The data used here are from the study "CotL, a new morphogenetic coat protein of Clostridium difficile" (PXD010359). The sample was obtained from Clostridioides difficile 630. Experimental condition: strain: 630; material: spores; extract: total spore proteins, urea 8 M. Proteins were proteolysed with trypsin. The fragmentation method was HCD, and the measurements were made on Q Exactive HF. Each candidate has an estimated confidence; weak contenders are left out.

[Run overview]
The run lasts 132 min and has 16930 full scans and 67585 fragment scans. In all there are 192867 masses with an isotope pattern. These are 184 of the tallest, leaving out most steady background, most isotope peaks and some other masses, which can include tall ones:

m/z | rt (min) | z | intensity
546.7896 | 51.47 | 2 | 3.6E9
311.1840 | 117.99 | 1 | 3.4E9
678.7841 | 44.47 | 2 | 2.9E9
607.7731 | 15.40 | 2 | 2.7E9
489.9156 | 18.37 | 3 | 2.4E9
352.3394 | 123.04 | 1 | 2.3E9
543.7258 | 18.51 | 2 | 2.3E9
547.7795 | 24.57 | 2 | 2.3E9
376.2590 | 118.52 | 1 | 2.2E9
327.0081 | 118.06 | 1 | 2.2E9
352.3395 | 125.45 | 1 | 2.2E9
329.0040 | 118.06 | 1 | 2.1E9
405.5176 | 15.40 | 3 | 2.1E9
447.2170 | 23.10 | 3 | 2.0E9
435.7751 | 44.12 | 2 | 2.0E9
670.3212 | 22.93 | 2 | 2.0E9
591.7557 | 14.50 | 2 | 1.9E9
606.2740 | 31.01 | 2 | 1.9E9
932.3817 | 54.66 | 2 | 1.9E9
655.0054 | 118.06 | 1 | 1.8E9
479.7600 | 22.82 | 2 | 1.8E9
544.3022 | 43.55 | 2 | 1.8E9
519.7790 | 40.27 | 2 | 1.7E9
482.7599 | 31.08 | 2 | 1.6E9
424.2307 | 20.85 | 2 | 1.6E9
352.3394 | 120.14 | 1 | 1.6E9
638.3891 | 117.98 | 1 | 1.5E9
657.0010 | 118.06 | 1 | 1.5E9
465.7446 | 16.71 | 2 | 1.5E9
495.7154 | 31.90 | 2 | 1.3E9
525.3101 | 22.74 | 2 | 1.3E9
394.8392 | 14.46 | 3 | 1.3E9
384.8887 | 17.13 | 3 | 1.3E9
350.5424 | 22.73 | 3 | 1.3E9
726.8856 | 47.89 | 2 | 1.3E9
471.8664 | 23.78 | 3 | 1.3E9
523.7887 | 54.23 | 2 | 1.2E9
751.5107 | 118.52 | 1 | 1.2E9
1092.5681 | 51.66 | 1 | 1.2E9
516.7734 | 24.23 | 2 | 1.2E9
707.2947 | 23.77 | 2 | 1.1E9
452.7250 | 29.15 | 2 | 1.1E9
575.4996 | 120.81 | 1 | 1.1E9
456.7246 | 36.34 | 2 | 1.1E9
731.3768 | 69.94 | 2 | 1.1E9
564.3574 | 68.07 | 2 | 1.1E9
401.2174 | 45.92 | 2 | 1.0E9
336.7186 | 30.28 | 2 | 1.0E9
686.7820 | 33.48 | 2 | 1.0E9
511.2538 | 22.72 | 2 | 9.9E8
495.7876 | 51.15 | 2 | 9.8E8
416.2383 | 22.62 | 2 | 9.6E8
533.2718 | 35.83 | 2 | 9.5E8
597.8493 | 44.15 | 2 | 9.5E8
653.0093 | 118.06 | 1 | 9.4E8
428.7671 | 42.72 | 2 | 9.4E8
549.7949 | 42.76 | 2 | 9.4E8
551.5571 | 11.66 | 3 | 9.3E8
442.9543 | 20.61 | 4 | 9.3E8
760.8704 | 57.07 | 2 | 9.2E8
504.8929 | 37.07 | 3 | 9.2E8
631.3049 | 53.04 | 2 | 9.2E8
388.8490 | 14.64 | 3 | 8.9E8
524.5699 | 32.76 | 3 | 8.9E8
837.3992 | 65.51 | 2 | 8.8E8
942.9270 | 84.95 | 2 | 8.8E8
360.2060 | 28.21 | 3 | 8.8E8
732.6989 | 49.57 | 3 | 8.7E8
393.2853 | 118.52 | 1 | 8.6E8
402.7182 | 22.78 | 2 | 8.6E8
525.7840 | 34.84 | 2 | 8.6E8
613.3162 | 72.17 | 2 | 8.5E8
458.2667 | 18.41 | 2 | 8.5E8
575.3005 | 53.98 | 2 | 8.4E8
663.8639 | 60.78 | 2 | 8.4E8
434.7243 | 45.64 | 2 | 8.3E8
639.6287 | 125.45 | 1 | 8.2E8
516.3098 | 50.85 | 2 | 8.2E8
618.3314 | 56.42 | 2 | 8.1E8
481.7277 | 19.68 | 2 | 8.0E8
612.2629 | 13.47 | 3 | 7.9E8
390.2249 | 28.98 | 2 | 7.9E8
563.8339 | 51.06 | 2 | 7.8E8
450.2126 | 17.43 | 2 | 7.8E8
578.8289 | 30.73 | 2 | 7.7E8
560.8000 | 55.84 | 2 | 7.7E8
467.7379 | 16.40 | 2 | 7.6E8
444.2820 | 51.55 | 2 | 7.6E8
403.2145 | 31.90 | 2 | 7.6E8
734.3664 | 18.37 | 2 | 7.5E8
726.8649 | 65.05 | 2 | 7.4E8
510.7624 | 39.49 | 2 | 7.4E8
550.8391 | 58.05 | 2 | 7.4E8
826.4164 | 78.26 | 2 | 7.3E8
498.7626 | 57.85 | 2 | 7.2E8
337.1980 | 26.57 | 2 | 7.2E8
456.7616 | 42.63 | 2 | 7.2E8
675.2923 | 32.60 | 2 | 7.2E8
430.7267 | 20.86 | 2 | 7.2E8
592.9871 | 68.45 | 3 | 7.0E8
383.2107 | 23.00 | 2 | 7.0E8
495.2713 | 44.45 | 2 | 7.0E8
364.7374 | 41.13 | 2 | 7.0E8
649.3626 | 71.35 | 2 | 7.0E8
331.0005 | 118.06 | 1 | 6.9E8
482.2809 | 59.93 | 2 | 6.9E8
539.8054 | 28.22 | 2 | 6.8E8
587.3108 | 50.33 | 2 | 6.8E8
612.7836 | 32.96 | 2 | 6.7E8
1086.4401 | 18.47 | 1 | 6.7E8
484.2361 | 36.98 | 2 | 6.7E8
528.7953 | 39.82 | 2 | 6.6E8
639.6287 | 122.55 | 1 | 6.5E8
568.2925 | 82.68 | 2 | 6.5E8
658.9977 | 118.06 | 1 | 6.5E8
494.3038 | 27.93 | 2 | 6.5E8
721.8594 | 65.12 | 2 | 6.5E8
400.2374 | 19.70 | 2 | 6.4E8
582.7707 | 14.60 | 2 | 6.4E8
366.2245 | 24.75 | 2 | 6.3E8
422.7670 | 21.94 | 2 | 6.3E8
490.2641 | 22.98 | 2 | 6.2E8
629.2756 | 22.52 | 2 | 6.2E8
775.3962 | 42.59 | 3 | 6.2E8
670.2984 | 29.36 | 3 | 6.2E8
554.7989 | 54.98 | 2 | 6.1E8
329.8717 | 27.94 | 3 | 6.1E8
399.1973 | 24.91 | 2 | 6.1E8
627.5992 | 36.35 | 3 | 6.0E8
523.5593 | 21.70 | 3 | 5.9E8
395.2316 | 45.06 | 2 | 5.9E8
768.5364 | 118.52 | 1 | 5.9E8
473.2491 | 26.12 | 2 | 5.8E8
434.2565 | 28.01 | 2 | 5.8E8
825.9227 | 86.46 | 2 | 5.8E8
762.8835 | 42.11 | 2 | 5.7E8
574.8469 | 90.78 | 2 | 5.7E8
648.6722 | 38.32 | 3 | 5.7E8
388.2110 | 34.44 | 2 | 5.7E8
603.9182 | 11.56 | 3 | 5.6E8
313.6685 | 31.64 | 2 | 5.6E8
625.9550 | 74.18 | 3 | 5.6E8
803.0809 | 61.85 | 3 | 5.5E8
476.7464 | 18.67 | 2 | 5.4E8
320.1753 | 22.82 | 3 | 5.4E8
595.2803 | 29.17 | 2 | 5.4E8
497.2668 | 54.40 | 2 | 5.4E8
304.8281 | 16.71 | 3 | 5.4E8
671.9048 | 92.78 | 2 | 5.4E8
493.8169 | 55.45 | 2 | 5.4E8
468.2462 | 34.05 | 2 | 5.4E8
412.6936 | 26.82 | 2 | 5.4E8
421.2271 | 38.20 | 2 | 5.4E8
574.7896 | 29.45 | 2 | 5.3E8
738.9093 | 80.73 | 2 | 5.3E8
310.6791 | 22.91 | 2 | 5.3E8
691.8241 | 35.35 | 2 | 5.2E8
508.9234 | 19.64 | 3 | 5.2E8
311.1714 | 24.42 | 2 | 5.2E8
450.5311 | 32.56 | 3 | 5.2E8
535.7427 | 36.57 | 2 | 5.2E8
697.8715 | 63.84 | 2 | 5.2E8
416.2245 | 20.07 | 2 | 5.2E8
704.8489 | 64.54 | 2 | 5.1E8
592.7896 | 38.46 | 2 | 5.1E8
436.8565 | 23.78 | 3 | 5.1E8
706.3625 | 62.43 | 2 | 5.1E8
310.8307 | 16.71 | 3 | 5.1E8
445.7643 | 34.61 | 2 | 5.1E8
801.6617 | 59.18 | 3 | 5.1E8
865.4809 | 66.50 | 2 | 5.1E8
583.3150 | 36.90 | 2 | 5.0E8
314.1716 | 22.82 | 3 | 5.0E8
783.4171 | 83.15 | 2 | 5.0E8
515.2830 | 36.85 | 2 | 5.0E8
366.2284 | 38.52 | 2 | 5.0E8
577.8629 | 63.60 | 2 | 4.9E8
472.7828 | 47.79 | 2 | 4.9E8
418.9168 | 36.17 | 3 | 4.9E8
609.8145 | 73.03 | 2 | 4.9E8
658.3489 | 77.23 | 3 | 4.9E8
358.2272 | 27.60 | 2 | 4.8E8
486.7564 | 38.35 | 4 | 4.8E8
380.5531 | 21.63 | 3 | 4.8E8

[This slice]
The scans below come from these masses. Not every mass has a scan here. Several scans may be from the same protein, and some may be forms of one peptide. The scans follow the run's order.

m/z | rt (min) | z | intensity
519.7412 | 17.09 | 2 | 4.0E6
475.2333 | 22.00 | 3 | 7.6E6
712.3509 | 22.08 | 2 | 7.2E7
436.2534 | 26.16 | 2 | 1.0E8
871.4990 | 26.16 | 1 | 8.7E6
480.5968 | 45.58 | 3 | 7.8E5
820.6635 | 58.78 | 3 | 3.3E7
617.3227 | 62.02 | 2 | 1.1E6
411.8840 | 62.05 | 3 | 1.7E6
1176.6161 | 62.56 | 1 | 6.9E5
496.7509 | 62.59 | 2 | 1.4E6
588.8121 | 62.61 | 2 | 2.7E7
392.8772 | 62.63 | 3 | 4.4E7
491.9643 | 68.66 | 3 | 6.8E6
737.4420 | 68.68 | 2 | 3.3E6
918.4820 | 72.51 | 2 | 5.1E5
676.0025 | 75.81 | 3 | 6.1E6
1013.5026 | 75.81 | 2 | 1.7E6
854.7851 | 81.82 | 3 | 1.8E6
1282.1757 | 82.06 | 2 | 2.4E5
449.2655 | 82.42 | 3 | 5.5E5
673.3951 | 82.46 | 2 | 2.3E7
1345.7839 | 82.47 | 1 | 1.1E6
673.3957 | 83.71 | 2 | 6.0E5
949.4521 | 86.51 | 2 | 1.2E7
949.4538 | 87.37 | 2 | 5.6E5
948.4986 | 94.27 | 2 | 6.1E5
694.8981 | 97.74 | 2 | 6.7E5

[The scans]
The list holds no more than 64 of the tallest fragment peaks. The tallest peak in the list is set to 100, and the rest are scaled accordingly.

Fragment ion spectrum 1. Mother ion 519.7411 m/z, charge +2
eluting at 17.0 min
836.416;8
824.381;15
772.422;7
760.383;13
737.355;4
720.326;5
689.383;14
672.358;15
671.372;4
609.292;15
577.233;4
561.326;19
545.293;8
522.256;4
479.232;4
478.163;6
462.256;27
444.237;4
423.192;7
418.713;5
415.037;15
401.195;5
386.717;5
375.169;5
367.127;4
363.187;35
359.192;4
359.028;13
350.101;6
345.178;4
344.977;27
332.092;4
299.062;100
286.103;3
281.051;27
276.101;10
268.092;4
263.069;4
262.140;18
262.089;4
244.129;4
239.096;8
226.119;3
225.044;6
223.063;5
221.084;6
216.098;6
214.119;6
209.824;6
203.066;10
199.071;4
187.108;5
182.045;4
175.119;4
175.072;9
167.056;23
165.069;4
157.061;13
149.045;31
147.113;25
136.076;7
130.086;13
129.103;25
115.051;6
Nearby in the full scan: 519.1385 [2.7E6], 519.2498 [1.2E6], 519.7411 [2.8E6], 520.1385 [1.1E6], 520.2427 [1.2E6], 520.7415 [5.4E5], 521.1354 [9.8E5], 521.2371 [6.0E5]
What it could be:
* SDM(ox)QVVTDK (0.99)
Source protein: Nitroreductase-family protein (CD630_11250, Q18AY4)
Explained peaks: y(1)-H2O = 129.103 | y(1)-NH3 = 130.086 | y(1) = 147.113 | a(2) = 175.072 | b(2) = 203.066 | y(2)-H2O = 244.129 | y(2) = 262.140 | b(3)-CH4SO = 286.103 | b(3)-H2O = 332.092 | y(3)-H2O = 345.178 | b(3) = 350.101 | y(3) = 363.187 | internal M(ox)QV = 375.169 | y(7)-CH4SO 2+ = 386.717 | y(7) 2+ = 418.713 | y(4) = 462.256 | b(4) = 478.163 | y(5) = 561.326 | b(5) = 577.233 | y(6)-H2O = 671.372 | y(6)-NH3 = 672.358 | y(6) = 689.383 | y(7)-CH4SO = 772.422 | y(7) = 836.416

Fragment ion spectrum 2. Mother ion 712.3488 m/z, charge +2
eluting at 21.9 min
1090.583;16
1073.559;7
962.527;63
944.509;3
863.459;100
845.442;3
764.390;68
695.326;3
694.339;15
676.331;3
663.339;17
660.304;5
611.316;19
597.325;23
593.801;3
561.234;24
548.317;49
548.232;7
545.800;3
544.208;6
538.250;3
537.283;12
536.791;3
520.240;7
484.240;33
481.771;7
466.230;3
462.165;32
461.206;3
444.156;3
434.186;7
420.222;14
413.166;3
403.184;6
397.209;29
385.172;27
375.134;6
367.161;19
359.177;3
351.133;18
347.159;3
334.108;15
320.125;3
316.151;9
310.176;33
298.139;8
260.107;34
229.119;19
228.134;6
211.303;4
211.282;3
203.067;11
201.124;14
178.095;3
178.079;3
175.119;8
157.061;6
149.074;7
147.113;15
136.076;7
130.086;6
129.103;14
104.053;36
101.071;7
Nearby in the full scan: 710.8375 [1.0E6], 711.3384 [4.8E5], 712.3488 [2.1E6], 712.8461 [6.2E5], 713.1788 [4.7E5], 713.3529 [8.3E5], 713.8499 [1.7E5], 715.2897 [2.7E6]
What it could be:
* SDMQVVTDKGSTR (0.99)
Source protein: Nitroreductase-family protein (CD630_11250, Q18AY4)
Explained peaks: imm. Q = 101.071 | imm. M = 104.053 | y(1) = 175.119 | internal VT = 201.124 | b(2) = 203.067 | internal QV = 228.134 | internal MQ = 260.107 | internal VTD-H2O = 298.139 | internal VTD = 316.151 | b(3) = 334.108 | internal MQV = 359.177 | internal DMQ = 375.134 | y(4) = 420.222 | b(4)-H2O = 444.156 | b(4) = 462.165 | y(9) 2+ = 481.771 | y(10)-H2O 2+ = 536.791 | y(10)-NH3 2+ = 537.283 | b(5)-NH3 = 544.208 | y(10) 2+ = 545.800 | y(5) = 548.317 | b(5) = 561.234 | y(11) 2+ = 611.316 | b(6) = 660.304 | y(6) = 663.339 | y(7) = 764.390 | y(8)-H2O = 845.442 | y(8) = 863.459 | y(9)-H2O = 944.509 | y(9) = 962.527 | y(10)-NH3 = 1073.559 | y(10) = 1090.583

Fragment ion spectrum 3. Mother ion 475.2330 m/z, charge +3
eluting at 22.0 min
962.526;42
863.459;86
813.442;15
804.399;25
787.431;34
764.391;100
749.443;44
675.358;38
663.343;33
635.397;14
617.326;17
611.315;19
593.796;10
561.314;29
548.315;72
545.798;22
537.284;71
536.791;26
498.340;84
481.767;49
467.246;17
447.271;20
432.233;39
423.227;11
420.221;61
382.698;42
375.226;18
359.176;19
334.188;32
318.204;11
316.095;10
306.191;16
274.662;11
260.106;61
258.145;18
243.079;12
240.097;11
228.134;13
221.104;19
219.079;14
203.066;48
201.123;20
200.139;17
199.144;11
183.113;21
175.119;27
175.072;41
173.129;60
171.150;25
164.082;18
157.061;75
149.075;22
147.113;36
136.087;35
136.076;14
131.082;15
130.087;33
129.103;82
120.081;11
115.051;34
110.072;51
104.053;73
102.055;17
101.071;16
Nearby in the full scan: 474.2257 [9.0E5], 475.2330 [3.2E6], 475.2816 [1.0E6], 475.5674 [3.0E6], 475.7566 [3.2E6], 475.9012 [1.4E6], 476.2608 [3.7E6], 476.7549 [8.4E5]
Same neutral mass as scan 2, in a different charge state and at about the same time. Recurring here: that scan's y(5), y(6), y(7), y(8), y(9), y(9) 2+, y(10) 2+ and y(11) 2+.
What it could be:
* SDMQVVTDKGSTR (0.99)
Source protein: Nitroreductase-family protein (CD630_11250, Q18AY4)
Explained peaks: imm. Q = 101.071 | imm. M = 104.053 | internal VV-CO = 171.150 | internal VT-CO = 173.129 | a(2) = 175.072 | y(1) = 175.119 | internal VT-H2O = 183.113 | internal VV = 199.144 | internal QV-CO = 200.139 | internal VT = 201.123 | b(2) = 203.066 | internal QV = 228.134 | internal MQ = 260.106 | y(5) 2+ = 274.662 | b(3)-H2O = 316.095 | internal MQV = 359.176 | y(7) 2+ = 382.698 | y(4) = 420.221 | y(8)-H2O 2+ = 423.227 | y(8) 2+ = 432.233 | y(9) 2+ = 481.767 | y(10)-H2O 2+ = 536.791 | y(10)-NH3 2+ = 537.284 | y(10) 2+ = 545.798 | y(5) = 548.315 | y(11) 2+ = 611.315 | y(6) = 663.343 | y(7) = 764.391 | y(8) = 863.459 | y(9) = 962.526

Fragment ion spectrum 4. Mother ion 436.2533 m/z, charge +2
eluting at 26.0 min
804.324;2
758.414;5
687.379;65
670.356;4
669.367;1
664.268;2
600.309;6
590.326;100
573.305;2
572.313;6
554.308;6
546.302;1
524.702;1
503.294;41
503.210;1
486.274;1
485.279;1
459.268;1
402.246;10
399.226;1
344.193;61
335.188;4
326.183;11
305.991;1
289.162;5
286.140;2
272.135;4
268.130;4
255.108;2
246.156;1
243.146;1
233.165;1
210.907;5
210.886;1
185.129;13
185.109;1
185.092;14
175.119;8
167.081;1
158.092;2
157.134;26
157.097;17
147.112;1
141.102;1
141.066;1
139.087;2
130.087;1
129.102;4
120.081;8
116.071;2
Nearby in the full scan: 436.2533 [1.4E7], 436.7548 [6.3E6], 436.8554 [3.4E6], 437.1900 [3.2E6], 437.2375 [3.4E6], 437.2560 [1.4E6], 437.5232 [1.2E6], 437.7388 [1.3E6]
What it could be:
* LAPSTLNR (0.99)
Source protein: Nitroreductase-family protein (CD630_11250, Q18AY4)
Explained peaks: internal PS-CO = 157.097 | a(2) = 157.134 | y(1)-NH3 = 158.092 | internal PS-H2O = 167.081 | y(1) = 175.119 | internal PS = 185.092 | b(2) = 185.129 | y(4)-H2O 2+ = 243.146 | internal PST-H2O = 268.130 | y(2)-NH3 = 272.135 | internal PST = 286.140 | y(2) = 289.162 | y(6)-H2O 2+ = 335.188 | y(6) 2+ = 344.193 | internal PSTL = 399.226 | y(3) = 402.246 | y(4)-H2O = 485.279 | y(4) = 503.294 | y(5)-H2O = 572.313 | y(5)-NH3 = 573.305 | y(5) = 590.326 | y(6)-H2O = 669.367 | y(6)-NH3 = 670.356 | y(6) = 687.379 | y(7) = 758.414

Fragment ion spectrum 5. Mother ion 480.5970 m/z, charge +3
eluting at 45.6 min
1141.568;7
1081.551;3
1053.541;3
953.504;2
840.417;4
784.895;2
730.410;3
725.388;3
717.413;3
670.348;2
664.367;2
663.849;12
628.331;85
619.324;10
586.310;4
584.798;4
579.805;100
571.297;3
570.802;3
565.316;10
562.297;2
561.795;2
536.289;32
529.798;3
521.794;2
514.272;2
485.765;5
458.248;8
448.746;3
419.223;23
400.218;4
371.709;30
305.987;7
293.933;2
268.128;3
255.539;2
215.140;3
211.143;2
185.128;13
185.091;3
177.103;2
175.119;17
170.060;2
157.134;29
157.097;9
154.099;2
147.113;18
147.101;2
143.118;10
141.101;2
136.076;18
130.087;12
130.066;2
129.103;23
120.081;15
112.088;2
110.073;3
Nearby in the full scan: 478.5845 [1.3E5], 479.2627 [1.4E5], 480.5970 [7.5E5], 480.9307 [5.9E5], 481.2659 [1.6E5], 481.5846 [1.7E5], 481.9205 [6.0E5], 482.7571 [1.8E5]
Relative to scan 4, this peptide measures about 568.28 Da heavier. Recurring here: that scan's b(2) and y(1). Shifted by that mass, divided by the ion's charge: that scan's y(6) 2+ to 628.331 (y(10) 2+ here).
What it could be:
* LAPSTLN(deam)RQPWR (0.99)
Source protein: Nitroreductase-family protein (CD630_11250, Q18AY4)
Explained peaks: imm. R-NH3 = 112.088 | internal PS-CO = 157.097 | a(2) = 157.134 | y(1) = 175.119 | internal PS = 185.091 | b(2) = 185.128 | internal TL = 215.140 | y(5) 2+ = 371.709 | b(8)-NH3 2+ = 419.223 | y(3) = 458.248 | y(7) 2+ = 485.765 | y(8) 2+ = 536.289 | y(9)-H2O 2+ = 570.802 | y(9)-NH3 2+ = 571.297 | y(9) 2+ = 579.805 | y(4) = 586.310 | y(10)-H2O 2+ = 619.324 | y(10) 2+ = 628.331 | y(11) 2+ = 663.849 | internal PSTLN(deam)R = 670.348 | y(5)-NH3 = 725.388 | y(6)-NH3 = 840.417 | y(7)-NH3 = 953.504 | y(9)-NH3 = 1141.568

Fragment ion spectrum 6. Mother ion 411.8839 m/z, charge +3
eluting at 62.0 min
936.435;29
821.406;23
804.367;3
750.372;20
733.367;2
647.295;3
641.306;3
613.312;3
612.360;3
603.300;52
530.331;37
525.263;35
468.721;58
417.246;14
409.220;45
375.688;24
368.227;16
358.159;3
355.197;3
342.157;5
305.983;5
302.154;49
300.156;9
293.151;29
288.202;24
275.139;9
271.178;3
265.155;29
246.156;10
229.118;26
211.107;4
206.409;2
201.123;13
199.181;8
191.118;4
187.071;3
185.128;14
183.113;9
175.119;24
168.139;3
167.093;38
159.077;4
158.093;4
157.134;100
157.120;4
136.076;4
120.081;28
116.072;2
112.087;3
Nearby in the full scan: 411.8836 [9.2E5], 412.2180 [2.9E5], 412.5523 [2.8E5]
What it could be:
* ALLDAFH(cam)YAR (0.90)
Source protein: Nitroreductase-family protein (CD630_11250, Q18AY4)
Explained peaks: imm. R-NH3 = 112.087 | imm. F = 120.081 | imm. Y = 136.076 | a(2) = 157.134 | y(1)-NH3 = 158.093 | internal DA-CO = 159.077 | y(1) = 175.119 | b(2) = 185.128 | internal DA = 187.071 | internal LD-CO = 201.123 | internal LD = 229.118 | y(2) = 246.156 | internal LDA = 300.156 | y(4) 2+ = 302.154 | internal FH(cam) = 342.157 | y(5) 2+ = 375.688 | y(3) = 409.220 | y(7) 2+ = 468.721 | y(8) 2+ = 525.263 | y(4) = 603.300 | y(5) = 750.372 | y(6) = 821.406 | y(7) = 936.435

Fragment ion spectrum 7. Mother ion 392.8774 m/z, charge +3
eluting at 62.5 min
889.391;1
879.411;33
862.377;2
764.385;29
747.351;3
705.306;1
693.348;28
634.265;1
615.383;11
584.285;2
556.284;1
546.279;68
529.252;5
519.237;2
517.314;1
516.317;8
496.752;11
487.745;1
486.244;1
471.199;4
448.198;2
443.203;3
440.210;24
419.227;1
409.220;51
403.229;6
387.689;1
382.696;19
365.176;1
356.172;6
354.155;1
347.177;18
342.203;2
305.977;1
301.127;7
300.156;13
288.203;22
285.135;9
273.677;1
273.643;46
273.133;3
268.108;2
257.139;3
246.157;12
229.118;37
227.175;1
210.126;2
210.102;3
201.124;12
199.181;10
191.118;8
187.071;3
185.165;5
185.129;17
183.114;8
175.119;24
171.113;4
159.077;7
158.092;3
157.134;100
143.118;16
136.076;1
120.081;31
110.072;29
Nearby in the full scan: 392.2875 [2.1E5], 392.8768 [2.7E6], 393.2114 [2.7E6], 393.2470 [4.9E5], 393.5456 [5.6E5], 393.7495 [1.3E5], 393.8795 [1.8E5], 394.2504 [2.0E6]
Against scan 6, the neutral mass is about 57.02 Da lighter. Recurring here: that scan's b(2), y(1), y(2) and y(3). Moved by the same mass, divided by the ion's charge: scan 6's y(4) to 546.279, y(4) 2+ to 273.643, y(5) to 693.348, y(5) 2+ to 347.177, y(6) to 764.385.
What it could be:
* ALLDAFHYAR (0.99)
Source protein: Nitroreductase-family protein (CD630_11250, Q18AY4)
Explained peaks: imm. H = 110.072 | imm. F = 120.081 | imm. Y = 136.076 | a(2) = 157.134 | y(1)-NH3 = 158.092 | internal DA-CO = 159.077 | y(1) = 175.119 | b(2) = 185.129 | internal DA = 187.071 | internal LL-CO = 199.181 | internal LD-CO = 201.124 | internal LL = 227.175 | internal LD = 229.118 | y(2) = 246.157 | internal FH-CO = 257.139 | internal HY-CO = 273.133 | y(4) 2+ = 273.643 | internal FH = 285.135 | internal LDA = 300.156 | internal HY = 301.127 | internal LLD = 342.203 | y(5) 2+ = 347.177 | internal AFH = 356.172 | y(6) 2+ = 382.696 | y(3) = 409.220 | y(7) 2+ = 440.210 | internal FHY = 448.198 | internal DAFH = 471.199 | y(8)-H2O 2+ = 487.745 | y(8) 2+ = 496.752 | internal AFHY = 519.237 | y(4)-NH3 = 529.252 | y(4) = 546.279 | y(5) = 693.348 | y(6)-NH3 = 747.351 | y(6) = 764.385 | y(7) = 879.411

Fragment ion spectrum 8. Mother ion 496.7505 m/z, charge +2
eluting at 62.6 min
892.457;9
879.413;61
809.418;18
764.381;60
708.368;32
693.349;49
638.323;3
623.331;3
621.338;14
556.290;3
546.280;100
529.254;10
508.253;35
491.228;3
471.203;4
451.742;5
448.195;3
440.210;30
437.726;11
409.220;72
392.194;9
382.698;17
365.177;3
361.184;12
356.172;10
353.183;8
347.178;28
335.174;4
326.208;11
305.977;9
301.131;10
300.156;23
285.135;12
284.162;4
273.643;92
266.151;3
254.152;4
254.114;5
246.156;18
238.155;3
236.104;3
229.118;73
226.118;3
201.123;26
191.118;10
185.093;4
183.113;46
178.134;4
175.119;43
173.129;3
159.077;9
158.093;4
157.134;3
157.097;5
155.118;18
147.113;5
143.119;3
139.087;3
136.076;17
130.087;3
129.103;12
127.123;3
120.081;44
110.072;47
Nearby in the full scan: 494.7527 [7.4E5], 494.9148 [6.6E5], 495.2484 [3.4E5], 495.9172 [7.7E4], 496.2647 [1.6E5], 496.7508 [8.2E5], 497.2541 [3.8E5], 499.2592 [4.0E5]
Against scan 7, this peptide measures about 184.12 Da lighter. The peaks in common include that scan's y(4), y(4) 2+, y(5), y(5) 2+, y(6), y(6) 2+, y(7) and y(7) 2+.
What it could be:
* LDAFHYAR (0.99)
Source protein: Nitroreductase-family protein (CD630_11250, Q18AY4)
Explained peaks: imm. H = 110.072 | imm. F = 120.081 | imm. Y = 136.076 | y(1)-NH3 = 158.093 | y(1) = 175.119 | a(2) = 201.123 | b(2) = 229.118 | y(2) = 246.156 | y(4) 2+ = 273.643 | internal FH = 285.135 | b(3) = 300.156 | internal HY = 301.131 | y(5) 2+ = 347.178 | internal AFH = 356.172 | y(6) 2+ = 382.698 | y(3)-NH3 = 392.194 | y(3) = 409.220 | y(7) 2+ = 440.210 | internal DAFH = 471.203 | y(4)-NH3 = 529.254 | y(4) = 546.280 | y(5) = 693.349 | y(6) = 764.381 | y(7) = 879.413

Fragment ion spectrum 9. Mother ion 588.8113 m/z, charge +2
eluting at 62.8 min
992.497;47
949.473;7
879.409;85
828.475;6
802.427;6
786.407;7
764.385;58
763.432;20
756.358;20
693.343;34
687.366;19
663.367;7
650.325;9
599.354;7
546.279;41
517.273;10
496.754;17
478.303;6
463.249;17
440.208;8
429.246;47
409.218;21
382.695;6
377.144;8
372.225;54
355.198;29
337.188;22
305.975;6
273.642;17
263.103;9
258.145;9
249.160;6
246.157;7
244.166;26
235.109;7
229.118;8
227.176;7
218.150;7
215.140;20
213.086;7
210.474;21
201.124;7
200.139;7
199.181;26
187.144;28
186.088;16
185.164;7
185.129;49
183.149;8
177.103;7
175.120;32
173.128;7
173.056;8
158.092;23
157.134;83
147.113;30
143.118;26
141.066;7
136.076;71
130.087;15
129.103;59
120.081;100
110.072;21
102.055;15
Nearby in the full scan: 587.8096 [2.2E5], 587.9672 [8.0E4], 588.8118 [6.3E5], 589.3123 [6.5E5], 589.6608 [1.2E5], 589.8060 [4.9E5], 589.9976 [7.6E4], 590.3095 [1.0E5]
Same neutral mass as scan 7, at another charge and at about the same time. Shared peaks include scan 7's y(3), y(4), y(5), y(6), y(6) 2+, y(7), y(7) 2+ and y(8) 2+.
What it could be:
* ALLDAFHYAR (0.99)
Source protein: Nitroreductase-family protein (CD630_11250, Q18AY4)
Explained peaks: imm. H = 110.072 | imm. F = 120.081 | imm. Y = 136.076 | a(2) = 157.134 | y(1)-NH3 = 158.092 | y(1) = 175.120 | b(2) = 185.129 | internal LL-CO = 199.181 | internal LD-CO = 201.124 | internal LL = 227.176 | internal LD = 229.118 | internal YA = 235.109 | y(2) = 246.157 | y(6) 2+ = 382.695 | y(3) = 409.218 | y(7) 2+ = 440.208 | y(8) 2+ = 496.754 | y(4) = 546.279 | y(5) = 693.343 | y(6) = 764.385 | y(7) = 879.409 | y(8) = 992.497

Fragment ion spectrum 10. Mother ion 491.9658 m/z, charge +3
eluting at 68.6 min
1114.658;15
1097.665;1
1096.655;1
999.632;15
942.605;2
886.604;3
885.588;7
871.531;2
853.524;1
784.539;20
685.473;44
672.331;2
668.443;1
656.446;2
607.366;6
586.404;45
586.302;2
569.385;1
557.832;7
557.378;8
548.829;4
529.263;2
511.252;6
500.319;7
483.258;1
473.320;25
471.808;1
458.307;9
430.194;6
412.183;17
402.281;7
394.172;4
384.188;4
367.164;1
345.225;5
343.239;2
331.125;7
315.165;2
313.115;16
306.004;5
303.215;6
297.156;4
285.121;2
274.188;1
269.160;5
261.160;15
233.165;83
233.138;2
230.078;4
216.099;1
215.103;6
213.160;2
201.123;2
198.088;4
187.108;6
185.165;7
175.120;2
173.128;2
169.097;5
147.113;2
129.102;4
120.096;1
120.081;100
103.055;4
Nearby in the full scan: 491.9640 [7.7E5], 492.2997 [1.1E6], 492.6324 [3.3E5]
What it could be:
* FIVDGGTVVLAVRK (0.99)
Source protein: Nitroreductase-family protein (CD630_11250, Q18AY4)
Explained peaks: imm. F = 120.081 | y(1)-H2O = 129.102 | y(1) = 147.113 | internal TV-CO = 173.128 | internal IV-CO = 185.165 | internal VD-CO = 187.108 | internal GGT-H2O = 198.088 | internal TV = 201.123 | internal IV = 213.160 | internal VD = 215.103 | internal GGT = 216.099 | internal DGG = 230.078 | a(2) = 233.165 | b(2) = 261.160 | y(2) = 303.215 | internal GGTV = 315.165 | internal DGGT = 331.125 | y(6) 2+ = 343.239 | y(3) = 402.281 | y(9) 2+ = 471.808 | y(4) = 473.320 | y(10) 2+ = 500.319 | y(11)-H2O 2+ = 548.829 | y(11) 2+ = 557.832 | y(5) = 586.404 | y(12) 2+ = 607.366 | y(6)-NH3 = 668.443 | b(7)-H2O = 672.331 | y(6) = 685.473 | y(7) = 784.539 | y(8) = 885.588 | y(9) = 942.605 | y(10) = 999.632 | y(11)-H2O = 1096.655 | y(11)-H2O isotope = 1097.665 | y(11) = 1114.658

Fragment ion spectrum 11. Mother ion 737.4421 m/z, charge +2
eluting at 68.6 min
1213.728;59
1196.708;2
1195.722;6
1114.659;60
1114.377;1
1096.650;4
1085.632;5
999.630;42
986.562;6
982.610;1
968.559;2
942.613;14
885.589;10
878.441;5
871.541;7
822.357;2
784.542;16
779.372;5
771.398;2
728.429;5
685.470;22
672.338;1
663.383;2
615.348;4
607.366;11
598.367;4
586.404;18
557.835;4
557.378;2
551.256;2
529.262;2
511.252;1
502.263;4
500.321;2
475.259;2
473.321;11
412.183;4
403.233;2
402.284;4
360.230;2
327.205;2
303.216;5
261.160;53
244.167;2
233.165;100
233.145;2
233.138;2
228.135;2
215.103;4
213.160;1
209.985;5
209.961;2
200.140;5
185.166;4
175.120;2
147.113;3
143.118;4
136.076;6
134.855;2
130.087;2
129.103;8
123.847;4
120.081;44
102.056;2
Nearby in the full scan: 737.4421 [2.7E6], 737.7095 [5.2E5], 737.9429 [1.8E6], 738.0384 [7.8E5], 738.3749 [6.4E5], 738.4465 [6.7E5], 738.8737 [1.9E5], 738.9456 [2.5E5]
Same neutral mass as scan 10, in a different charge state and at about the same time. The peaks in common include that scan's y(7), y(8), y(9), y(10), y(10) 2+, y(11), y(11) 2+ and y(12) 2+.
What it could be:
* FIVDGGTVVLAVRK (0.99)
Source protein: Nitroreductase-family protein (CD630_11250, Q18AY4)
Explained peaks: imm. F = 120.081 | y(1)-H2O = 129.103 | y(1)-NH3 = 130.087 | y(1) = 147.113 | internal IV-CO = 185.166 | internal IV = 213.160 | internal VD = 215.103 | a(2) = 233.165 | b(2) = 261.160 | y(2) = 303.216 | b(3) = 360.230 | y(3) = 402.284 | y(4) = 473.321 | b(4) = 475.259 | y(10) 2+ = 500.321 | y(11) 2+ = 557.835 | y(5) = 586.404 | y(12)-H2O 2+ = 598.367 | y(12) 2+ = 607.366 | b(7)-H2O = 672.338 | y(6) = 685.470 | b(8)-H2O = 771.398 | y(7) = 784.542 | y(8) = 885.589 | y(9) = 942.613 | y(10)-NH3 = 982.610 | y(10) = 999.630 | y(11)-H2O = 1096.650 | y(11) = 1114.659 | y(12)-H2O = 1195.722 | y(12)-NH3 = 1196.708 | y(12) = 1213.728

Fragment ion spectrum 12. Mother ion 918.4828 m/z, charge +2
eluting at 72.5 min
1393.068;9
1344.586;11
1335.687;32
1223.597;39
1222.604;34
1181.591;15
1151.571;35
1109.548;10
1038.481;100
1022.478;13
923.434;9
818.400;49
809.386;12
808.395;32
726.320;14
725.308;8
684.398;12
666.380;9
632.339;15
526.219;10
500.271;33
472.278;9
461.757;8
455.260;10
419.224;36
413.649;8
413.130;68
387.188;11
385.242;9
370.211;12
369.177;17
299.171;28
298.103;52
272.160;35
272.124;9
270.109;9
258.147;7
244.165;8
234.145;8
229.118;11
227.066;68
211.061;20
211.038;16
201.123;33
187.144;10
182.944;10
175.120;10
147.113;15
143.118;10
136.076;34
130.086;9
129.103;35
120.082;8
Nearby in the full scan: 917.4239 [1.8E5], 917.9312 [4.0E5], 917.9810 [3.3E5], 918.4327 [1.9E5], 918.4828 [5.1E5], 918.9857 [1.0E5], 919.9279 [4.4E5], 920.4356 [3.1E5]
What it could be:
* EVTGIIAIGYGENVSNAK isolated at M+1 (0.99)
Source protein: Nitroreductase-family protein (CD630_11250, Q18AY4)
Explained peaks: y(1)-H2O = 129.103 | y(1)-NH3 = 130.086 | imm. Y = 136.076 | y(1) = 147.113 | a(2) = 201.123 | b(2) = 229.118 | internal VTG = 258.147 | internal TGI = 272.160 | b(4)-H2O = 369.177 | internal TGII = 385.242 | b(4) = 387.188 | y(4) = 419.224 | a(5) = 472.278 | b(5) = 500.271 | y(6) = 632.339 | b(7)-H2O = 666.380 | b(7) = 684.398 | y(8) = 818.400 | y(10) = 1038.481 | y(11) = 1151.571 | y(12) = 1222.604 | y(12) isotope = 1223.597 | y(13) = 1335.687

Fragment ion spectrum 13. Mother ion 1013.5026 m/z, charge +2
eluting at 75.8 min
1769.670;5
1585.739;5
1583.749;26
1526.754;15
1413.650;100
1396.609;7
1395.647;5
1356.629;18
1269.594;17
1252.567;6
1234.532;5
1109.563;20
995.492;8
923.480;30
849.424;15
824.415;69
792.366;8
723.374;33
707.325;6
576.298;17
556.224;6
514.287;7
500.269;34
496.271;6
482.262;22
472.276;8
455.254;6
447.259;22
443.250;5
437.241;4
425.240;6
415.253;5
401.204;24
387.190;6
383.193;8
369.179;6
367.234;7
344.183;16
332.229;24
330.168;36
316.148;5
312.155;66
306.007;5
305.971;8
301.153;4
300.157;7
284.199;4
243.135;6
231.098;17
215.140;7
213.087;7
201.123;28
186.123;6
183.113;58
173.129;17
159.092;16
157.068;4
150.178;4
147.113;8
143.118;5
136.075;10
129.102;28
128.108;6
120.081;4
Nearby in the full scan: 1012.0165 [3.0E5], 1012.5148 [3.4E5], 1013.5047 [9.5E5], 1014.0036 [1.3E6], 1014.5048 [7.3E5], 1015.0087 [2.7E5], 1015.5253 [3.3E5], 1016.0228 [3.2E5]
What it could be:
* VTELGIGSC(cam)WVTFEDGKK (0.99)
Source protein: Nitroreductase-family protein (CD630_11250, Q18AY4)
Explained peaks: imm. F = 120.081 | y(1)-H2O = 129.102 | y(1) = 147.113 | imm. W = 159.092 | a(2) = 173.129 | b(2)-H2O = 183.113 | internal GK = 186.123 | b(2) = 201.123 | internal TE-H2O = 213.087 | internal EL-CO = 215.140 | internal TE = 231.098 | internal EL = 243.135 | internal LGI = 284.199 | internal ELG = 300.157 | internal DGK = 301.153 | b(3)-H2O = 312.155 | b(3) = 330.168 | y(3) = 332.229 | internal TEL = 344.183 | internal TELG = 401.204 | a(4) = 415.253 | b(4)-H2O = 425.240 | b(4) = 443.250 | y(4) = 447.259 | a(5) = 472.276 | b(5)-H2O = 482.262 | b(5) = 500.269 | y(5) = 576.298 | y(12) 2+ = 707.325 | y(6) = 723.374 | y(7) = 824.415 | y(8) = 923.480 | y(9) = 1109.563 | y(10)-NH3 = 1252.567 | y(10) = 1269.594 | y(11) = 1356.629 | y(12)-H2O = 1395.647 | y(12)-NH3 = 1396.609 | y(12) = 1413.650 | y(14) = 1583.749

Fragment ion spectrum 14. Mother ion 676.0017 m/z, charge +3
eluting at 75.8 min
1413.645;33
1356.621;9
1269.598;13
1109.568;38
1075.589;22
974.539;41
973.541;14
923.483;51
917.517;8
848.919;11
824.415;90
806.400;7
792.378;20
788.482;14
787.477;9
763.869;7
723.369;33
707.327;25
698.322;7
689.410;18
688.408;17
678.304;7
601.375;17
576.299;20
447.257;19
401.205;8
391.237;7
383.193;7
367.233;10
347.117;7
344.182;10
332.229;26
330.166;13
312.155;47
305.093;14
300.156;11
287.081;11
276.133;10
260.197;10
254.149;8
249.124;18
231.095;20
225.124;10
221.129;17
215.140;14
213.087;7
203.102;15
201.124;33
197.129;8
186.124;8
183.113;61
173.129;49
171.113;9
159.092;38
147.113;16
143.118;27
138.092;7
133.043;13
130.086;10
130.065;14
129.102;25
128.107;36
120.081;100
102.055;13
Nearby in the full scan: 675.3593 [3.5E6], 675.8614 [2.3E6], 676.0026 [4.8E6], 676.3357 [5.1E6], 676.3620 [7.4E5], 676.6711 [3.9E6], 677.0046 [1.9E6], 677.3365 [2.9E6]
The same neutral mass as scan 13, in a different charge state and at about the same time. The peaks in common include scan 13's y(6), y(7), y(8), y(9), y(10), y(11), y(12) and y(12) 2+.
What it could be:
* VTELGIGSC(cam)WVTFEDGKK (0.99)
Source protein: Nitroreductase-family protein (CD630_11250, Q18AY4)
Explained peaks: imm. E = 102.055 | imm. F = 120.081 | y(1)-H2O = 129.102 | y(1)-NH3 = 130.086 | imm. C(cam) = 133.043 | internal LG-CO = 143.118 | y(1) = 147.113 | imm. W = 159.092 | internal LG = 171.113 | a(2) = 173.129 | b(2)-H2O = 183.113 | internal GK = 186.124 | b(2) = 201.124 | internal TF-CO = 221.129 | internal TF = 249.124 | internal GSC(cam)-H2O = 287.081 | internal ELG = 300.156 | internal GSC(cam) = 305.093 | b(3)-H2O = 312.155 | b(3) = 330.166 | y(3) = 332.229 | internal TEL = 344.182 | internal C(cam)W = 347.117 | internal TELG = 401.205 | y(4) = 447.257 | y(5) = 576.299 | y(12)-H2O 2+ = 698.322 | y(12) 2+ = 707.327 | y(6) = 723.369 | y(13) 2+ = 763.869 | y(14) 2+ = 792.378 | y(7)-H2O = 806.400 | y(7) = 824.415 | y(15) 2+ = 848.919 | y(8) = 923.483 | y(9) = 1109.568 | y(10) = 1269.598 | y(11) = 1356.621 | y(12) = 1413.645
Likely also present: GAFTGEVSPLMLK, charge 2, m/z 675.36; its peaks: y(2) = 260.197 | b(3) = 276.133 | y(3) = 391.237 | y(5) = 601.375 | y(6) = 688.408 | y(7) = 787.477 | y(9) = 973.541

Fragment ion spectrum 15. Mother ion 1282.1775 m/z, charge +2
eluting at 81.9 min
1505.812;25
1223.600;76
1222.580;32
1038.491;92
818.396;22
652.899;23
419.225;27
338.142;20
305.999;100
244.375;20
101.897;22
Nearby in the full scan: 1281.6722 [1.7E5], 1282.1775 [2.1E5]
What it could be:
* LGINSDKEVTGIIAIGYGENVSNAK isolated at M+1 (0.60)
Source protein: Nitroreductase-family protein (CD630_11250, Q18AY4), if the peptide is right
Explained peaks: y(4) = 419.225 | y(8) = 818.396 | y(10) = 1038.491 | y(15) = 1505.812

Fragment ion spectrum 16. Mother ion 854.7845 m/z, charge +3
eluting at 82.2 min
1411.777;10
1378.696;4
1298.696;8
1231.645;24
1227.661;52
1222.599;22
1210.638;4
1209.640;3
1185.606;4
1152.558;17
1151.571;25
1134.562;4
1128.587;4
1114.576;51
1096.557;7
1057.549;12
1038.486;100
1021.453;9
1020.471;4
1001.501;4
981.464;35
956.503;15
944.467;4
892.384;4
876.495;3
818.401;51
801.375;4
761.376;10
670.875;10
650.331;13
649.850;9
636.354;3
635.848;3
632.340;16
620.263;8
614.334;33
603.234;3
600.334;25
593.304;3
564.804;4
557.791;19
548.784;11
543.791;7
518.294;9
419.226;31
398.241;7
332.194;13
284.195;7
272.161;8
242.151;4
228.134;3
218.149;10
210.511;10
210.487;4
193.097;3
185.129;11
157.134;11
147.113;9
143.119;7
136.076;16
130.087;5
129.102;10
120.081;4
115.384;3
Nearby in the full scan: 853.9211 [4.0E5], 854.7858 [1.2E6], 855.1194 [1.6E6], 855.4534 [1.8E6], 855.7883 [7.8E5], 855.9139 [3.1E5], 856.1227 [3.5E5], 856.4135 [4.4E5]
What it could be:
* LGINSDKEVTGIIAIGYGENVSNAK (0.99)
Source protein: Nitroreductase-family protein (CD630_11250, Q18AY4)
Explained peaks: y(1)-H2O = 129.102 | y(1)-NH3 = 130.087 | imm. Y = 136.076 | a(2) = 143.119 | y(1) = 147.113 | internal IA-CO = 157.134 | internal IA = 185.129 | y(2) = 218.149 | internal IN = 228.134 | internal AIG = 242.151 | internal TGI = 272.161 | b(3) = 284.195 | y(3) = 332.194 | b(4) = 398.241 | y(4) = 419.226 | y(5) = 518.294 | b(11)-H2O 2+ = 548.784 | b(11) 2+ = 557.791 | b(12) 2+ = 614.334 | y(6) = 632.340 | b(13) 2+ = 670.875 | y(7) = 761.376 | y(8)-NH3 = 801.375 | y(8) = 818.401 | b(9) = 956.503 | y(9) = 981.464 | y(10)-H2O = 1020.471 | y(10)-NH3 = 1021.453 | y(10) = 1038.486 | b(10) = 1057.549 | b(11)-H2O = 1096.557 | b(11) = 1114.576 | y(11) = 1151.571 | b(12)-H2O = 1209.640 | b(12)-NH3 = 1210.638 | y(12) = 1222.599 | b(12) = 1227.661 | b(14) = 1411.777

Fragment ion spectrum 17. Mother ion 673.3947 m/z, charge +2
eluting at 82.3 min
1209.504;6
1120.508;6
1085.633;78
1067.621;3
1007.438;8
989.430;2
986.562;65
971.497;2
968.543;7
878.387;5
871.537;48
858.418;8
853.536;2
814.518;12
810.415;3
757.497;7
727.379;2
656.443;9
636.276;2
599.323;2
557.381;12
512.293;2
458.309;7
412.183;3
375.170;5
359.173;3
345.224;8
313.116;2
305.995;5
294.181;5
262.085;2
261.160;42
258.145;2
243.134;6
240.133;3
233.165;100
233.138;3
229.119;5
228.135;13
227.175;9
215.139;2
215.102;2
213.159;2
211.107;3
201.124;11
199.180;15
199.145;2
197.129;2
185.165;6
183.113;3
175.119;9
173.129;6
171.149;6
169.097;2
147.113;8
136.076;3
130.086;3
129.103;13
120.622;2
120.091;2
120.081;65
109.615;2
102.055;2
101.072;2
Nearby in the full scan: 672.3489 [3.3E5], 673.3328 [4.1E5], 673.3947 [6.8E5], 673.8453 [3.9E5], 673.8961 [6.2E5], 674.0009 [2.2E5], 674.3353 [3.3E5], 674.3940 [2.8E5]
Against scan 11, the neutral mass is about 128.09 Da lighter. Shared peaks include scan 11's b(2). Shifted by that mass: scan 11's y(2) to 175.119 (y(1) here), y(4) to 345.224 (y(3) here), y(5) to 458.309 (y(4) here), y(6) to 557.381 (y(5) here), y(7) to 656.443 (y(6) here).
What it could be:
* FIVDGGTVVLAVR (0.99)
Source protein: Nitroreductase-family protein (CD630_11250, Q18AY4)
Explained peaks: imm. F = 120.081 | internal VV-CO = 171.149 | internal TV-CO = 173.129 | y(1) = 175.119 | internal TV-H2O = 183.113 | internal IV-CO = 185.165 | internal VV = 199.145 | internal TV = 201.124 | internal IV = 213.159 | internal VD = 215.102 | a(2) = 233.165 | internal GTV-H2O = 240.133 | internal GTV = 258.145 | b(2) = 261.160 | y(3) = 345.224 | y(4) = 458.309 | y(5) = 557.381 | y(6) = 656.443 | y(7) = 757.497 | y(8) = 814.518 | y(9) = 871.537 | y(10)-H2O = 968.543 | y(10) = 986.562 | y(11)-H2O = 1067.621 | y(11) = 1085.633

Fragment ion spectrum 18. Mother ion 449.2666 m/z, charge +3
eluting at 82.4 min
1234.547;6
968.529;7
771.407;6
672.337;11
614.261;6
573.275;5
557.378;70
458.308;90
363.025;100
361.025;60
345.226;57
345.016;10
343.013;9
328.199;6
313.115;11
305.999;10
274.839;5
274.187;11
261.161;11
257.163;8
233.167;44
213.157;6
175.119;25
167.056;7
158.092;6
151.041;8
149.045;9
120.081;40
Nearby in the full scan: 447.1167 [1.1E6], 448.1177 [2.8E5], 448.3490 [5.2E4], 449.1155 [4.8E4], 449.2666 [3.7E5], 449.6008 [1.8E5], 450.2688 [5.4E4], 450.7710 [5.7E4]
The same neutral mass as scan 17, in a different charge state and at about the same time. Shared peaks include scan 17's b(2), y(1), y(3), y(4) and y(5).
What it could be:
* FIVDGGTVVLAVR (0.99)
Source protein: Nitroreductase-family protein (CD630_11250, Q18AY4)
Explained peaks: imm. F = 120.081 | y(1)-NH3 = 158.092 | y(1) = 175.119 | a(2) = 233.167 | y(2)-NH3 = 257.163 | b(2) = 261.161 | y(2) = 274.187 | y(3)-NH3 = 328.199 | y(3) = 345.226 | y(4) = 458.308 | y(5) = 557.378 | b(7)-H2O = 672.337 | b(8)-H2O = 771.407

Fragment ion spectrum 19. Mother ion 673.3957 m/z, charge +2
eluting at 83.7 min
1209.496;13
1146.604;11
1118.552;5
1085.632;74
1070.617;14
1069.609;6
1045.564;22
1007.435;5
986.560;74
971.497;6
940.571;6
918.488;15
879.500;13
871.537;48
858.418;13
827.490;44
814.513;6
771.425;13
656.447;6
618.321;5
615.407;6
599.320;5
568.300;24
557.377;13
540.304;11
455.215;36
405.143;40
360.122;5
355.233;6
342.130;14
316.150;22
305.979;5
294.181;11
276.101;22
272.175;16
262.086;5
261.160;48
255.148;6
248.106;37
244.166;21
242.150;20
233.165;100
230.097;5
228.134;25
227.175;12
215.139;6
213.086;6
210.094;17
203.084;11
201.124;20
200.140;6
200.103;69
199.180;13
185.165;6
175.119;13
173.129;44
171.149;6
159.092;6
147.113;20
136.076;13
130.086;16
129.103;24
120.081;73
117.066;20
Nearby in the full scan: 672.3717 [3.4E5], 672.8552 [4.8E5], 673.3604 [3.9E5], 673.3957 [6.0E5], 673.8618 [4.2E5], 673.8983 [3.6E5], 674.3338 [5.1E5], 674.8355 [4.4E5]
The same neutral mass as scan 18, at another charge. Recurring here: scan 18's b(2), y(1) and y(5).
What it could be:
* FIVDGGTVVLAVR (0.99)
Source protein: Nitroreductase-family protein (CD630_11250, Q18AY4)
Explained peaks: imm. F = 120.081 | y(1) = 175.119 | a(2) = 233.165 | b(2) = 261.160 | y(5) = 557.377 | y(6) = 656.447 | y(8) = 814.513 | y(9) = 871.537 | y(10) = 986.560 | y(11) = 1085.632

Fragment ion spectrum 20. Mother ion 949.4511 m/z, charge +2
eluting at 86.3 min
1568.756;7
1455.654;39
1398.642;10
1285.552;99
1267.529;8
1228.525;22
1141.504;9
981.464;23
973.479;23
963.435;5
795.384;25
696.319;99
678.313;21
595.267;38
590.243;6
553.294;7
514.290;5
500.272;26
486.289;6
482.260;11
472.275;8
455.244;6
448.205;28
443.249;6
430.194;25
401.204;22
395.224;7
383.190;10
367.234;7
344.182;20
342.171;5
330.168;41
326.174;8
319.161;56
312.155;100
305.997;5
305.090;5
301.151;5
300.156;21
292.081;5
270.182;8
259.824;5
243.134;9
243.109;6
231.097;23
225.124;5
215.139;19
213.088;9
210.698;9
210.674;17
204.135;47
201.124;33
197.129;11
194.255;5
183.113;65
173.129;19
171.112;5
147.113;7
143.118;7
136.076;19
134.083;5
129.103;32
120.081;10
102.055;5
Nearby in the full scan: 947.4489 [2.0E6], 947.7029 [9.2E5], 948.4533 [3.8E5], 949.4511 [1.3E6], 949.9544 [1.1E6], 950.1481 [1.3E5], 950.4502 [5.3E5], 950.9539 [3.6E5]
Compared with scan 14, this peptide measures about 128.10 Da lighter. Recurring here: scan 14's b(2), b(3) and y(1). Shifted by that mass: scan 14's y(3) to 204.135 (y(2) here), y(4) to 319.161 (y(3) here), y(5) to 448.205 (y(4) here), y(6) to 595.267 (y(5) here), y(7) to 696.319 (y(6) here).
What it could be:
* VTELGIGSC(cam)WVTFEDGK (0.99)
Source protein: Nitroreductase-family protein (CD630_11250, Q18AY4)
Explained peaks: imm. E = 102.055 | imm. F = 120.081 | y(1)-H2O = 129.103 | internal LG-CO = 143.118 | y(1) = 147.113 | internal LG = 171.112 | a(2) = 173.129 | b(2)-H2O = 183.113 | b(2) = 201.124 | y(2) = 204.135 | internal TE-H2O = 213.088 | internal EL-CO = 215.139 | internal EL-H2O = 225.124 | internal TE = 231.097 | internal EL = 243.134 | internal ELG = 300.156 | y(3)-H2O = 301.151 | internal GSC(cam) = 305.090 | b(3)-H2O = 312.155 | y(3) = 319.161 | b(3) = 330.168 | internal TEL = 344.182 | internal TELG = 401.204 | y(4)-H2O = 430.194 | b(4) = 443.249 | y(4) = 448.205 | a(5) = 472.275 | b(5)-H2O = 482.260 | b(5) = 500.272 | y(5) = 595.267 | y(6)-H2O = 678.313 | y(6) = 696.319 | y(7) = 795.384 | y(8) = 981.464 | y(9) = 1141.504 | y(10) = 1228.525 | y(11)-H2O = 1267.529 | y(11) = 1285.552 | y(12) = 1398.642 | y(13) = 1455.654 | y(14) = 1568.756

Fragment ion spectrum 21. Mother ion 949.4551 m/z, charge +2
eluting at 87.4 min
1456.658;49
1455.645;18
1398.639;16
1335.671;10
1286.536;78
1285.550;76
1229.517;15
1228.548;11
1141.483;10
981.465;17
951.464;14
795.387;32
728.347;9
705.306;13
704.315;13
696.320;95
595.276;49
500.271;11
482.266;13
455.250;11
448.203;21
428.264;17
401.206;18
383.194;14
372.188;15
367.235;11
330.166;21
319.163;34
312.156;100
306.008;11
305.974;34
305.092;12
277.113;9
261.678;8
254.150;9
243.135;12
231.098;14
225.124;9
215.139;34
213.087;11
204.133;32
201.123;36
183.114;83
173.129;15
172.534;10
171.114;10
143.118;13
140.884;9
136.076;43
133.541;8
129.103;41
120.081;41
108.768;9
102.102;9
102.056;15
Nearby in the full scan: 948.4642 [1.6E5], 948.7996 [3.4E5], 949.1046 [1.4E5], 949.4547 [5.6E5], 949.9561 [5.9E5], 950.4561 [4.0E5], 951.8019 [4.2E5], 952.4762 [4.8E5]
Same precursor as scan 20. The peaks in common include scan 20's y(6), y(7), y(8), y(9), y(10), y(11), y(12) and y(13).
What it could be:
* VTELGIGSC(cam)WVTFEDGK (0.99)
Source protein: Nitroreductase-family protein (CD630_11250, Q18AY4)
Explained peaks: imm. E = 102.056 | imm. F = 120.081 | y(1)-H2O = 129.103 | internal LG-CO = 143.118 | internal LG = 171.114 | a(2) = 173.129 | b(2)-H2O = 183.114 | b(2) = 201.123 | y(2) = 204.133 | internal TE-H2O = 213.087 | internal EL-CO = 215.139 | internal EL-H2O = 225.124 | internal TE = 231.098 | internal EL = 243.135 | internal GSC(cam) = 305.092 | b(3)-H2O = 312.156 | y(3) = 319.163 | b(3) = 330.166 | y(4) = 448.203 | b(5)-H2O = 482.266 | b(5) = 500.271 | y(5) = 595.276 | y(6) = 696.320 | y(7) = 795.387 | y(8) = 981.465 | y(9) = 1141.483 | y(10) = 1228.548 | y(11) = 1285.550 | y(12) = 1398.639 | y(13) = 1455.645

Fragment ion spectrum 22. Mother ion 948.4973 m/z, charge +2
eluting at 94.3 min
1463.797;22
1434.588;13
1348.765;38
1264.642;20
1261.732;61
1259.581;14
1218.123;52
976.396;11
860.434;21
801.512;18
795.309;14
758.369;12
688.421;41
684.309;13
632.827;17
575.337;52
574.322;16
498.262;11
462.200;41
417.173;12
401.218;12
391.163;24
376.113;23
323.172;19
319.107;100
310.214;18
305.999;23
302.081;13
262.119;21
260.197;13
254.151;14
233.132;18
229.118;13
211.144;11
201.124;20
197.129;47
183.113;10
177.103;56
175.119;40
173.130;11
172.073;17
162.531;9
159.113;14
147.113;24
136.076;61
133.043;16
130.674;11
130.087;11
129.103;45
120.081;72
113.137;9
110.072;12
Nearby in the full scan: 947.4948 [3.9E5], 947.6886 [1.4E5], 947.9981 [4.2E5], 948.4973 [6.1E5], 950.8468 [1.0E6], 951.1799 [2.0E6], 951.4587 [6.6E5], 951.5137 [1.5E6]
What it could be:
* GNM(ox)IDSPSYIIILSDIK isolated at M+1 (0.99)
Source protein: Nitroreductase-family protein (CD630_11250, Q18AY4)
Explained peaks: y(1)-H2O = 129.103 | y(1)-NH3 = 130.087 | imm. Y = 136.076 | y(1) = 147.113 | b(2) = 172.073 | y(2) = 260.197 | b(3)-NH3 = 302.081 | b(3) = 319.107 | internal PSYII = 574.322 | y(5) = 575.337 | y(6) = 688.421 | y(7) = 801.512 | y(11) = 1261.732 | y(12) = 1348.765 | y(13) = 1463.797

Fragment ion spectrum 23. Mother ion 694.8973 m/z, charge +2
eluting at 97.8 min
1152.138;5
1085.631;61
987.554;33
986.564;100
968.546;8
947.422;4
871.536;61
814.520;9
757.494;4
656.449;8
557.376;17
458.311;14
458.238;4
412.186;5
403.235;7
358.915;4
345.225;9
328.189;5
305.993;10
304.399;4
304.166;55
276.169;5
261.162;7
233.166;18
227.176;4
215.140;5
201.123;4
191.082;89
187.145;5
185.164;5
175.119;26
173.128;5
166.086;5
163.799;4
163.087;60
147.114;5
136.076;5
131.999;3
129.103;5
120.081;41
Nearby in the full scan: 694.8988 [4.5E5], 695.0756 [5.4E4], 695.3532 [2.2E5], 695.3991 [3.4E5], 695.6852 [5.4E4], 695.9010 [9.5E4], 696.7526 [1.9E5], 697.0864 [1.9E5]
Relative to scan 18, the neutral mass is about 43.00 Da heavier. Recurring here: scan 18's y(1), y(3), y(4) and y(5). Shifted by that mass: scan 18's b(2) to 304.166.
What it could be:
* (carb)-FIVDGGTVVLAVR (0.90)
Source protein: Nitroreductase-family protein (CD630_11250, Q18AY4)
Explained peaks: imm. F = 120.081 | a(1) = 163.087 | internal TV-CO = 173.128 | y(1) = 175.119 | b(1) = 191.082 | internal TV = 201.123 | a(2) = 276.169 | b(2) = 304.166 | internal IVD = 328.189 | y(3) = 345.225 | b(3) = 403.235 | y(4) = 458.311 | y(5) = 557.376 | y(6) = 656.449 | y(7) = 757.494 | y(8) = 814.520 | y(9) = 871.536 | y(10)-H2O = 968.546 | y(10) = 986.564 | y(11) = 1085.631

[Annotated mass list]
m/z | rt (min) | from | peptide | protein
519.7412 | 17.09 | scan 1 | SDM(ox)QVVTDK | Nitroreductase-family protein (Q18AY4)
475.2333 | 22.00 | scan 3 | SDMQVVTDKGSTR | Nitroreductase-family protein (Q18AY4)
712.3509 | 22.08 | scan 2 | SDMQVVTDKGSTR | Nitroreductase-family protein (Q18AY4)
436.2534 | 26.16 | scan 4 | LAPSTLNR | Nitroreductase-family protein (Q18AY4)
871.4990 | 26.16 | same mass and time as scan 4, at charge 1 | LAPSTLNR | Nitroreductase-family protein (Q18AY4)
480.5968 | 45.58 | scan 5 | LAPSTLN(deam)RQPWR | Nitroreductase-family protein (Q18AY4)
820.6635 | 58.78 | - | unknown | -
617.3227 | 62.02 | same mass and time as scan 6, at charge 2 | ALLDAFH(cam)YAR | Nitroreductase-family protein (Q18AY4)
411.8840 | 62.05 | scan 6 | ALLDAFH(cam)YAR | Nitroreductase-family protein (Q18AY4)
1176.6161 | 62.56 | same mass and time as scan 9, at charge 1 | ALLDAFHYAR | Nitroreductase-family protein (Q18AY4)
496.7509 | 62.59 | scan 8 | LDAFHYAR | Nitroreductase-family protein (Q18AY4)
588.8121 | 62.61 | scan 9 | ALLDAFHYAR | Nitroreductase-family protein (Q18AY4)
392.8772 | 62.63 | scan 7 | ALLDAFHYAR | Nitroreductase-family protein (Q18AY4)
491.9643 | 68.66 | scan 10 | FIVDGGTVVLAVRK | Nitroreductase-family protein (Q18AY4)
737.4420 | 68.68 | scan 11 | FIVDGGTVVLAVRK | Nitroreductase-family protein (Q18AY4)
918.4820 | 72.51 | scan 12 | EVTGIIAIGYGENVSNAK isolated at M+1 | Nitroreductase-family protein (Q18AY4)
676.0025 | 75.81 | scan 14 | VTELGIGSC(cam)WVTFEDGKK | Nitroreductase-family protein (Q18AY4)
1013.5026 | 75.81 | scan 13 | VTELGIGSC(cam)WVTFEDGKK | Nitroreductase-family protein (Q18AY4)
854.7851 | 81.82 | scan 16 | LGINSDKEVTGIIAIGYGENVSNAK | Nitroreductase-family protein (Q18AY4)
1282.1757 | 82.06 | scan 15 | LGINSDKEVTGIIAIGYGENVSNAK isolated at M+1 (uncertain) | Nitroreductase-family protein (Q18AY4), if the peptide is right
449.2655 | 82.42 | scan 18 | FIVDGGTVVLAVR | Nitroreductase-family protein (Q18AY4)
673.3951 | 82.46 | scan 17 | FIVDGGTVVLAVR | Nitroreductase-family protein (Q18AY4)
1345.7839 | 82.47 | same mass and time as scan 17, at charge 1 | FIVDGGTVVLAVR | Nitroreductase-family protein (Q18AY4)
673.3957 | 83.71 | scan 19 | FIVDGGTVVLAVR | Nitroreductase-family protein (Q18AY4)
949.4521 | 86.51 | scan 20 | VTELGIGSC(cam)WVTFEDGK | Nitroreductase-family protein (Q18AY4)
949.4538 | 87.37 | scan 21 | VTELGIGSC(cam)WVTFEDGK | Nitroreductase-family protein (Q18AY4)
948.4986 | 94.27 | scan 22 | GNM(ox)IDSPSYIIILSDIK isolated at M+1 | Nitroreductase-family protein (Q18AY4)
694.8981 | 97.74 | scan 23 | (carb)-FIVDGGTVVLAVR | Nitroreductase-family protein (Q18AY4)

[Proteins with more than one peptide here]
- Scans 1, 2, 3, 4, 5, 6, 7, 8, 9, 10, 11, 12, 13, 14, 16, 17, 18, 19, 20, 21, 22 and 23: 13 peptides of Nitroreductase-family protein (CD630_11250, Q18AY4). These scans cover residues 67-83, 101-118, 123-147, 161-173 and 198-233 of its 289 residues. Scan 15 may belong here too.